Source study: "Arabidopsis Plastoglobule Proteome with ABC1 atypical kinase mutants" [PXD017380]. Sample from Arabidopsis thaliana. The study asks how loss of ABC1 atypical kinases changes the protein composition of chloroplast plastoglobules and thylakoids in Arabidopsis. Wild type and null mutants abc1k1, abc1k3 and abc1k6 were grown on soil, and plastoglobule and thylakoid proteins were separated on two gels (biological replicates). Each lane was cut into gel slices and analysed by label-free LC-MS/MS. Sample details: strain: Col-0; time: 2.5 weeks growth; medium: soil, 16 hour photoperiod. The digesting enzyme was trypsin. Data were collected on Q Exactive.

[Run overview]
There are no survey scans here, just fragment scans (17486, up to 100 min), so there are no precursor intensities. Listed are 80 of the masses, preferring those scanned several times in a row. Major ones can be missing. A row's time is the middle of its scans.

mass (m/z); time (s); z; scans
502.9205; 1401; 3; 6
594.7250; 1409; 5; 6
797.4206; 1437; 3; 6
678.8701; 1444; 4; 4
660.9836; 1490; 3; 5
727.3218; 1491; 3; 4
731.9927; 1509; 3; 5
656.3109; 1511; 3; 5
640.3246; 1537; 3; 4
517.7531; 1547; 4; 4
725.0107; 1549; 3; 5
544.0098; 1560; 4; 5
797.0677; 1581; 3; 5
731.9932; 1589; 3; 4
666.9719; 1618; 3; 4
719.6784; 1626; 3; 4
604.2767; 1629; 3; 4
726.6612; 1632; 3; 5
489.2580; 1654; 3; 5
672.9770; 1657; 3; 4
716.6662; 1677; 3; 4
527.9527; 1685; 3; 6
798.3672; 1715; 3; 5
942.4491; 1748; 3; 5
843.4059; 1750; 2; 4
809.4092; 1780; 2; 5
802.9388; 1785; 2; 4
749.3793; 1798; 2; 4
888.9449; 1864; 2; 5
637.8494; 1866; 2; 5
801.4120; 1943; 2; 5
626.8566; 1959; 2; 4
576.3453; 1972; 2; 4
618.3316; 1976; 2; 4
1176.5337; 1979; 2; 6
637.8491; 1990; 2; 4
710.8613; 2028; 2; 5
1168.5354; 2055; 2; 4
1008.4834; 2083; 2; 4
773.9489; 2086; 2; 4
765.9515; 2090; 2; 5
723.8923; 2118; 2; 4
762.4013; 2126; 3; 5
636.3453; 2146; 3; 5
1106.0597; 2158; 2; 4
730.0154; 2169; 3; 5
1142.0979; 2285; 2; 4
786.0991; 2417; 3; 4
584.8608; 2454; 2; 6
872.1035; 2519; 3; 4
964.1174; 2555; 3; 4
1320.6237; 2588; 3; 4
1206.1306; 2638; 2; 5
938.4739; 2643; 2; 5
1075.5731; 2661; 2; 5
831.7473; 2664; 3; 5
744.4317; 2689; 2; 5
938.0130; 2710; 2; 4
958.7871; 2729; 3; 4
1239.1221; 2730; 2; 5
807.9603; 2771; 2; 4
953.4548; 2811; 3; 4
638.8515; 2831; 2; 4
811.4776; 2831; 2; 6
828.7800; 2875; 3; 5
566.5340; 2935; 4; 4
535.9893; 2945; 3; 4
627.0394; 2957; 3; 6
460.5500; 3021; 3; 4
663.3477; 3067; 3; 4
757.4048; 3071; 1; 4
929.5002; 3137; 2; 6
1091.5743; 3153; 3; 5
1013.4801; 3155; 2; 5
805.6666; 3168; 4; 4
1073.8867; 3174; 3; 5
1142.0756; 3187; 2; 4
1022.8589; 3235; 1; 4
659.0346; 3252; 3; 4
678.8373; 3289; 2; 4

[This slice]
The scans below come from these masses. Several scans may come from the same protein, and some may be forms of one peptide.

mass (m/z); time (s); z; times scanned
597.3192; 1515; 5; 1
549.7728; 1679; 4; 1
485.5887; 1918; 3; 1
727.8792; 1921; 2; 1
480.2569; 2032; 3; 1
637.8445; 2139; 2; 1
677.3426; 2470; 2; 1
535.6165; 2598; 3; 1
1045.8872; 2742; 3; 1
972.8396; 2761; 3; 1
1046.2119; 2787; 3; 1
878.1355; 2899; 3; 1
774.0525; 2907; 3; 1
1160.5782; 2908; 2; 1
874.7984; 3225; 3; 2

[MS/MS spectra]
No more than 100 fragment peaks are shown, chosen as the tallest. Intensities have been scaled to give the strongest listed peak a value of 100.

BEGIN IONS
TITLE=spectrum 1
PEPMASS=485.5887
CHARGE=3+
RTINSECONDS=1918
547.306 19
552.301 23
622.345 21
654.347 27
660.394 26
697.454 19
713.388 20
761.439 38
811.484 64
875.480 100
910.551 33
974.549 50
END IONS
Assignments:
* 547.306 = y4
* 552.301 = y9 2+
* 622.345 = y11-CH4SO 2+
* 654.347 = y11 2+
* 660.394 = y5
* 761.439 = y6
* 811.484 = y7-CH4SO
* 875.480 = y7
* 910.551 = y8-CH4SO
* 974.549 = y8
Rank 1: FGFEVNTLRPM[Oxidation]K
Confidence in the match: very strong

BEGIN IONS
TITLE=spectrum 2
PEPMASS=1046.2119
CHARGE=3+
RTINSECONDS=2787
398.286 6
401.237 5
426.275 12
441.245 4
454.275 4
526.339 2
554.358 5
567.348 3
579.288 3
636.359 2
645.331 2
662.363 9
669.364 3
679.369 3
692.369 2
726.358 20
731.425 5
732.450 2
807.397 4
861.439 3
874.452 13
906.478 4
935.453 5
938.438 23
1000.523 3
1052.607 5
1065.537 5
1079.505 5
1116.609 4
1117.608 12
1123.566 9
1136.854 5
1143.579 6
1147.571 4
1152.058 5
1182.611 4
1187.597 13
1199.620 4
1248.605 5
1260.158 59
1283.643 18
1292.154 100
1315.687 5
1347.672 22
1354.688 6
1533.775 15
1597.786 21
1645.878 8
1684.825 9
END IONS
Assignments:
* 426.275 = b5
* 726.358 = y6
* 874.452 = y8-CH4SO
* 935.453 = y17 2+
* 938.438 = y8
* 1065.537 = y19 2+
* 1123.566 = y10
* 1260.158 = y24-CH4SO 2+
* 1283.643 = y24-NH3 2+
* 1292.154 = y24 2+
* 1347.672 = y25-NH3 2+
* 1533.775 = y14-CH4SO
* 1597.786 = y14
* 1684.825 = y15
Rank 1: AGLALQPIATALFANSPFTEGKPN[Deamidated]GFLSM[Oxidation]R
Confidence in the match: strong

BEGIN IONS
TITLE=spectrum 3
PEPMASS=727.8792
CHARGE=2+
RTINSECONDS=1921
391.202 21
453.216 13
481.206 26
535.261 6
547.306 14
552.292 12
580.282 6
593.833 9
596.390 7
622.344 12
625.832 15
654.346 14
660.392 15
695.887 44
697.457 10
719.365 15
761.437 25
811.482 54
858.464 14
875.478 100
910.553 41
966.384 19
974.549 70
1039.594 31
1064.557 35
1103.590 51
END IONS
The same neutral mass as scan 1, at another charge and at about the same time. The peaks in common include that scan's y4, y5, y6, y7, y8, y9 2+ and y11 2+.
Assignments:
* 391.202 = y3
* 453.216 = a4
* 481.206 = b4
* 547.306 = y4
* 552.292 = y9 2+
* 580.282 = b5
* 593.833 = y10-CH4SO 2+
* 596.390 = y5-CH4SO
* 622.344 = y11-CH4SO 2+
* 625.832 = y10 2+
* 654.346 = y11 2+
* 660.392 = y5
* 719.365 = precursor-NH3 2+
* 761.437 = y6
* 811.482 = y7-CH4SO
* 858.464 = y7-NH3
* 875.478 = y7
* 910.553 = y8-CH4SO
* 974.549 = y8
* 1039.594 = y9-CH4SO
* 1064.557 = b9
* 1103.590 = y9
Rank 1: FGFEVNTLRPM[Oxidation]K
Confidence in the match: very strong

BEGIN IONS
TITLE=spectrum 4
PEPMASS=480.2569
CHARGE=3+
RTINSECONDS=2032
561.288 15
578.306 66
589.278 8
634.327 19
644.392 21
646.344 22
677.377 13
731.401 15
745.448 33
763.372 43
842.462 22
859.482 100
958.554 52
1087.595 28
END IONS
Against scan 3, the neutral mass is about 15.99 Da lighter. Moved by the same mass: scan 3's y5 to 644.392, y6 to 745.448, y7 to 859.482, y8 to 958.554, y9 to 1087.595.
Assignments:
* 644.392 = y5
* 646.344 = y11 2+
* 745.448 = y6
* 842.462 = y7-NH3
* 859.482 = y7
* 958.554 = y8
* 1087.595 = y9
Rank 1: FGFEVNTLRPMK
Confidence in the match: very strong

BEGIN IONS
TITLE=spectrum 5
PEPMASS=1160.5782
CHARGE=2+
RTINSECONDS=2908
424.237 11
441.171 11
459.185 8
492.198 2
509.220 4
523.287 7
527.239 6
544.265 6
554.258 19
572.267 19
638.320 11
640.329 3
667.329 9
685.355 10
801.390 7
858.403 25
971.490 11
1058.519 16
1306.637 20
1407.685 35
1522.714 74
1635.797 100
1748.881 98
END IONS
Assignments:
* 441.171 = b4-H2O
* 459.185 = b4
* 523.287 = y5
* 554.258 = b5-H2O
* 572.267 = b5
* 638.320 = y6
* 685.355 = b6
* 858.403 = y8
* 971.490 = y9
* 1058.519 = y10
* 1306.637 = y12
* 1407.685 = y13
* 1522.714 = y14
* 1635.797 = y15
* 1748.881 = y16
Rank 1: ENTNIIIDTFTSLGYDVYGGK
Confidence in the match: very strong

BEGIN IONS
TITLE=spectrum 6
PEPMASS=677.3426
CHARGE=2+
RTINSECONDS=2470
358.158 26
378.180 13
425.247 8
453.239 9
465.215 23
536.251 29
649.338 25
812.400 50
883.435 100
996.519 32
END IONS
Assignments:
* 358.158 = b3
* 378.180 = y3
* 453.239 = b4-H2O
* 465.215 = y4
* 536.251 = y5
* 649.338 = y6
* 812.400 = y7
* 883.435 = y8
* 996.519 = y9
Rank 1: EDLIAYLASGC[Propionamide]K
Confidence in the match: moderate

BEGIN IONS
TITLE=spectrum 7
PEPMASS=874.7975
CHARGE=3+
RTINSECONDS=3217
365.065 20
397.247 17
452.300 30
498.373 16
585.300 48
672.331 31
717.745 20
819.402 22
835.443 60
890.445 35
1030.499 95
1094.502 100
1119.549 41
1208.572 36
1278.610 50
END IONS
Assignments:
* 397.247 = int VIPS
* 585.300 = y5
* 672.331 = y6
* 819.402 = y7
* 835.443 = b8
* 890.445 = y8
* 1030.499 = y10-CH4SO
* 1094.502 = y10
* 1278.610 = y12
Rank 1: TM[Oxidation]FGVAVIPSVLLAIGM[Oxidation]AFSPESPR
Confidence in the match: strong

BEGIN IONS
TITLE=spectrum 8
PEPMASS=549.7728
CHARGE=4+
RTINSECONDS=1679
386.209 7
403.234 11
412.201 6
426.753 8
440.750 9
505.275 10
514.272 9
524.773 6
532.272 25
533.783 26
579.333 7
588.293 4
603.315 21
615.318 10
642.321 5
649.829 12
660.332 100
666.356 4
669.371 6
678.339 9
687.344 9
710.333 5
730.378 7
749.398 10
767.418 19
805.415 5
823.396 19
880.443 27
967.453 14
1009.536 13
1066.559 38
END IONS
Assignments:
* 386.209 = y4-NH3
* 403.234 = y4
* 412.201 = y8 2+
* 440.750 = b8 2+
* 505.275 = b9 2+
* 514.272 = y5-H2O
* 524.773 = b10-H2O 2+
* 532.272 = y5
* 533.783 = b10 2+
* 579.333 = b5
* 603.315 = y6
* 615.318 = b11 2+
* 642.321 = y7-H2O
* 649.829 = b12-H2O 2+
* 660.332 = y7
* 666.356 = b6
* 678.339 = b13-H2O 2+
* 687.344 = b13 2+
* 749.398 = b7-H2O
* 767.418 = b7
* 823.396 = y8
* 967.453 = y10
* 1009.536 = b9
* 1066.559 = b10
Rank 1: KAHELSTIEGYSGYGAEQGAK
Confidence in the match: very strong

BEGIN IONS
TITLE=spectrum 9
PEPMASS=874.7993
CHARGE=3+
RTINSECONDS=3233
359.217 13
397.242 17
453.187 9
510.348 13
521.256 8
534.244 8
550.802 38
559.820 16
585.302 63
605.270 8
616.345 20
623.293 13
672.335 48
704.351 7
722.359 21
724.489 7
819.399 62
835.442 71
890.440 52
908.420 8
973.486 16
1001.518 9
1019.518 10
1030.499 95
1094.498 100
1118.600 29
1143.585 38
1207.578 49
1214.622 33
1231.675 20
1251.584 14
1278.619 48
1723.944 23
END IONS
The same precursor as scan 7 and at about the same time. The peaks in common include scan 7's b8, y5, y6, y7, y8, y10 and y12.
Assignments:
* 453.187 = b4
* 534.244 = b5-H2O
* 585.302 = y5
* 605.270 = b6-H2O
* 623.293 = b6
* 672.335 = y6
* 704.351 = b7-H2O
* 722.359 = b7
* 819.399 = y7
* 835.442 = b8
* 890.440 = y8
* 1001.518 = b10-H2O
* 1019.518 = b10
* 1030.499 = y10-CH4SO
* 1094.498 = y10
* 1118.600 = b11
* 1143.585 = y11-CH4SO
* 1207.578 = y11
* 1214.622 = y12-CH4SO
* 1231.675 = b12
* 1278.619 = y12
* 1723.944 = y17-CH4SO
Rank 1: TM[Oxidation]FGVAVIPSVLLAIGM[Oxidation]AFSPESPR
Confidence in the match: very strong

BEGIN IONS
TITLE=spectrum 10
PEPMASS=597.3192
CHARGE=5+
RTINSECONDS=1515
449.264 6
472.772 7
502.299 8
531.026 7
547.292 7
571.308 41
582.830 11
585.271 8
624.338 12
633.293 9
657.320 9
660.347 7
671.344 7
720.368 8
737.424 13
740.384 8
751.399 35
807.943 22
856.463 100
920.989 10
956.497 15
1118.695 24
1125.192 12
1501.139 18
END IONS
Assignments:
* 449.264 = b9 2+
* 571.308 = y14 3+
* 624.338 = b6-H2O
* 737.424 = b7-H2O
* 751.399 = y12 2+
* 807.943 = y13 2+
* 856.463 = y14 2+
* 920.989 = y15 2+
* 956.497 = y16 2+
Rank 1: ESVKPTIAASSAEPIEVEKPKEEEEKK
Confidence in the match: weak

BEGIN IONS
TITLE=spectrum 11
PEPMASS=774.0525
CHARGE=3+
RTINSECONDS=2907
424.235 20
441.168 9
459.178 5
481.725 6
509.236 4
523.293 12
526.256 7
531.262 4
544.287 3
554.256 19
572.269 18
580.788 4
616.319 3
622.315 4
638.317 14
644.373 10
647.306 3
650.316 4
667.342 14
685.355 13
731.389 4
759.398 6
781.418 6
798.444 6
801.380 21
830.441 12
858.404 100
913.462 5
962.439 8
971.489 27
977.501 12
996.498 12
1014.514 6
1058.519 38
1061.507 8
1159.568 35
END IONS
The same neutral mass as scan 5, in a different charge state and at about the same time. Shared peaks include that scan's b5, b6, y5, y6, y8, y9 and y10.
Assignments:
* 523.293 = y5
* 554.256 = b5-H2O
* 572.269 = b5
* 638.317 = y6
* 667.342 = b6-H2O
* 685.355 = b6
* 781.418 = b7-NH3
* 798.444 = b7
* 801.380 = y7
* 858.404 = y8
* 913.462 = b8
* 971.489 = y9
* 996.498 = b9-H2O
* 1014.514 = b9
* 1058.519 = y10
* 1159.568 = y11
Rank 1: ENTNIIIDTFTSLGYDVYGGK
Confidence in the match: very strong

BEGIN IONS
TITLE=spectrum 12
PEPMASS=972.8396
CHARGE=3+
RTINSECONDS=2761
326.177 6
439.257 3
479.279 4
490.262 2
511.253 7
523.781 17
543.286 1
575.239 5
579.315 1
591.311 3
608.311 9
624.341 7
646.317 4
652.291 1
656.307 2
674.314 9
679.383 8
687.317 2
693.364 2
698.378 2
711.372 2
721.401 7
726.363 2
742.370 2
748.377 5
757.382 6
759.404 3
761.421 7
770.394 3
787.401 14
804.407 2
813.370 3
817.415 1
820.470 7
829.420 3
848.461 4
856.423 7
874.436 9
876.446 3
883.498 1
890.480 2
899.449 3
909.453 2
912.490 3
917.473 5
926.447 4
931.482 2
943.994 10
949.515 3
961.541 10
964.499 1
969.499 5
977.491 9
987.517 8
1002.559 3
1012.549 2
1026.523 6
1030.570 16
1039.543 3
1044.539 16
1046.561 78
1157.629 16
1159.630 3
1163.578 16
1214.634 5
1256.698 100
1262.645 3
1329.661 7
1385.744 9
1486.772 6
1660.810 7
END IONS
Assignments:
* 439.257 = int IPEV
* 511.253 = int PDAQV
* 523.781 = y10 2+
* 575.239 = b5
* 608.311 = y6
* 624.341 = int PDAQVI
* 646.317 = a6
* 656.307 = b6-H2O
* 674.314 = b6
* 693.364 = y13 2+
* 721.401 = y7
* 759.404 = a7
* 787.401 = b7
* 820.470 = y8
* 856.423 = b8-H2O
* 874.436 = b8
* 931.482 = y9-H2O
* 949.515 = y9
* 969.499 = b9-H2O
* 987.517 = b9
* 1026.523 = b10-H2O
* 1044.539 = b10
* 1046.561 = y10
* 1157.629 = b11
* 1159.630 = y11
* 1214.634 = b12
* 1256.698 = y12
* 1262.645 = y25-NH3 2+
* 1329.661 = b13
* 1385.744 = y13
* 1486.772 = y14
* 1660.810 = b16
Rank 1: YPDAQVISLGIGDTTEPIPEVITSAMAK
Confidence in the match: very strong

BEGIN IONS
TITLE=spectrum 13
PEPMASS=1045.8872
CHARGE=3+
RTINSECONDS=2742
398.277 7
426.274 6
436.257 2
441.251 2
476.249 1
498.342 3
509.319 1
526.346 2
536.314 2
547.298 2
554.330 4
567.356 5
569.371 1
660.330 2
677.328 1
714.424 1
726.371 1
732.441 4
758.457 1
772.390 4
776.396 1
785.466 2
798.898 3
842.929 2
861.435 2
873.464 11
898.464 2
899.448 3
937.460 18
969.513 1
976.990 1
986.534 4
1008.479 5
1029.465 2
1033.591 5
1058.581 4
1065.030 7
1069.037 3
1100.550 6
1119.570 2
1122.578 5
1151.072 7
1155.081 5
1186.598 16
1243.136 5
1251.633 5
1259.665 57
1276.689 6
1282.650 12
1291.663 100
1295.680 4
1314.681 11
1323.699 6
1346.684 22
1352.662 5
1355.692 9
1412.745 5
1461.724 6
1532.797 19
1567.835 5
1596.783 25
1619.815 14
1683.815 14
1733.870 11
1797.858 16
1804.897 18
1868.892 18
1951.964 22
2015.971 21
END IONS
Relative to scan 2, the neutral mass is about 0.97 Da lighter. Shared peaks include scan 2's b5 and y6. Moved by the same mass, divided by the ion's charge: that scan's y8 to 937.460, y10 to 1122.578, y14 to 1596.783, y15 to 1683.815, y19 2+ to 1065.030.
Assignments:
* 398.277 = a5
* 426.274 = b5
* 536.314 = b6-H2O
* 554.330 = b6
* 567.356 = int PIATAL
* 726.371 = y6
* 798.898 = y14 2+
* 873.464 = y8-CH4SO
* 899.448 = y16 2+
* 937.460 = y8
* 1008.479 = y18 2+
* 1058.581 = y10-CH4SO
* 1065.030 = y19 2+
* 1100.550 = y20 2+
* 1122.578 = y10
* 1151.072 = y21 2+
* 1186.598 = y22 2+
* 1243.136 = y23 2+
* 1251.633 = y11
* 1259.665 = y24-CH4SO 2+
* 1282.650 = y24-H2O 2+
* 1291.663 = y24 2+
* 1323.699 = y25-CH4SO 2+
* 1346.684 = y25-H2O 2+
* 1352.662 = y12
* 1355.692 = y25 2+
* 1532.797 = y29 2+
* 1596.783 = y14
* 1619.815 = y15-CH4SO
* 1683.815 = y15
* 1733.870 = y16-CH4SO
* 1797.858 = y16
* 1804.897 = y17-CH4SO
* 1868.892 = y17
* 1951.964 = y18-CH4SO
* 2015.971 = y18
Rank 1: AGLALQPIATALFANSPFTEGKPNGFLSM[Oxidation]R
Confidence in the match: very strong

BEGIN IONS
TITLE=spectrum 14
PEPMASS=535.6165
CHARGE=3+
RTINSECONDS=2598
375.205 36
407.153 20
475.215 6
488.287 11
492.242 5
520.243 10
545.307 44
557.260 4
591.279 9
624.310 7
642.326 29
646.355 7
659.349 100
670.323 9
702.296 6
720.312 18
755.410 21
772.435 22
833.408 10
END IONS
Assignments:
* 375.205 = y3
* 407.153 = b3
* 488.287 = y4
* 520.243 = b4
* 545.307 = y5
* 591.279 = b5
* 642.326 = y6-NH3
* 659.349 = y6
* 755.410 = y7-NH3
* 772.435 = y7
* 833.408 = b7
Rank 1: YDQIAELLNGIAER
Confidence in the match: very strong

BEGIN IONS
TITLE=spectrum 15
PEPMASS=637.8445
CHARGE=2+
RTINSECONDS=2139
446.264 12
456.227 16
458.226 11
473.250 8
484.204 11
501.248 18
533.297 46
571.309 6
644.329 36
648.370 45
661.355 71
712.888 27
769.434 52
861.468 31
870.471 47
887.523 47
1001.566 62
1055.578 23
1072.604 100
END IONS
Assignments:
* 446.264 = y4
* 458.226 = int IQSE
* 501.248 = b5
* 533.297 = y5
* 644.329 = y6-NH3
* 661.355 = y6
* 887.523 = y8
* 1001.566 = y9
* 1055.578 = y10-NH3
* 1072.604 = y10
Rank 1: AMANLIQSELGK
Confidence in the match: very strong

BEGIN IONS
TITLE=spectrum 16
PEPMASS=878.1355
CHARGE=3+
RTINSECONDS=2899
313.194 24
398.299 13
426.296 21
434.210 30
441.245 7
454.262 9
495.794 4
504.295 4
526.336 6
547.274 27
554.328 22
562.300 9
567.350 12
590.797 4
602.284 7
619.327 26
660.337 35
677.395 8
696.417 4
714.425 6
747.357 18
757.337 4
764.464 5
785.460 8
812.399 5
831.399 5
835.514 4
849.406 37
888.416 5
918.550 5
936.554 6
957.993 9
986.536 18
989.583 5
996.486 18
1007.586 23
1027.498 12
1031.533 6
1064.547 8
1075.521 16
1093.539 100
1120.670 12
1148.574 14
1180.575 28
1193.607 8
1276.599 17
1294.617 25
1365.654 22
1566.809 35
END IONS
Against scan 13, the neutral mass is about 503.26 Da lighter. The peaks in common include that scan's b6. Shifted by that mass, divided by the ion's charge: scan 13's y8 to 434.210 (y4 here), y10 to 619.327 (y6 here), y12 to 849.406 (y8 here), y14 to 1093.539 (y10 here), y14 2+ to 547.274 (y10 2+ here).
Assignments:
* 313.194 = b4
* 434.210 = y4
* 526.336 = a6
* 547.274 = y10 2+
* 554.328 = b6
* 562.300 = y5
* 567.350 = int PIATAL
* 590.797 = y11 2+
* 602.284 = y6-NH3
* 619.327 = y6
* 660.337 = int PFTEGK
* 764.464 = b8
* 831.399 = y8-H2O
* 835.514 = b9
* 849.406 = y8
* 918.550 = b10-H2O
* 936.554 = b10
* 989.583 = b11-H2O
* 996.486 = y9
* 1007.586 = b11
* 1031.533 = y20-NH3 2+
* 1075.521 = y10-H2O
* 1093.539 = y10
* 1120.670 = b12
* 1180.575 = y11
* 1276.599 = y12-H2O
* 1294.617 = y12
* 1365.654 = y13
Rank 1: AGLALQPIATALFANSPFTEGKPNGF
Confidence in the match: very strong

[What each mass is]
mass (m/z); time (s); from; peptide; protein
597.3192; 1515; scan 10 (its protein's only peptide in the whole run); ESVKPTIAASSAEPIEVEKPKEEEEKK (uncertain); BOB1, if the peptide is right (rests on one peptide)
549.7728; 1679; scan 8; KAHELSTIEGYSGYGAEQGAK; DAP
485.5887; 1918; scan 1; FGFEVNTLRPM[Oxidation]K; GSH1
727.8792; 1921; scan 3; FGFEVNTLRPM[Oxidation]K; GSH1
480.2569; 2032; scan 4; FGFEVNTLRPMK; GSH1
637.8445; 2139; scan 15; AMANLIQSELGK; FC2
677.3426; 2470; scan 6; EDLIAYLASGC[Propionamide]K (uncertain); GSH1, if the peptide is right
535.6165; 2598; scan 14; YDQIAELLNGIAER; GSH1
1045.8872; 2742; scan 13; AGLALQPIATALFANSPFTEGKPNGFLSM[Oxidation]R; GSH1
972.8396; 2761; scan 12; YPDAQVISLGIGDTTEPIPEVITSAMAK; DAP
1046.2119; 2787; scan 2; AGLALQPIATALFANSPFTEGKPN[Deamidated]GFLSM[Oxidation]R; GSH1
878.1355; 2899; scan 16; AGLALQPIATALFANSPFTEGKPNGF; GSH1
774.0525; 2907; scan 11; ENTNIIIDTFTSLGYDVYGGK; DAP
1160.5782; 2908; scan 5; ENTNIIIDTFTSLGYDVYGGK; DAP
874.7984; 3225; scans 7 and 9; TM[Oxidation]FGVAVIPSVLLAIGM[Oxidation]AFSPESPR; At5g16150

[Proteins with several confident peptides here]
- Scans 1, 2, 3, 4, 13, 14 and 16: 4 peptides of Glutamate--cysteine ligase, chloroplastic (GSH1, P46309). These scans cover residues 117-142 and 271-300 of its 522 residues. Scan 6 may belong here too.
- Scans 5, 8, 11 and 12: 3 peptides of LL-diaminopimelate aminotransferase, chloroplastic (DAP, Q93ZN9). These scans cover residues 88-136 and 375-395 of its 461 residues.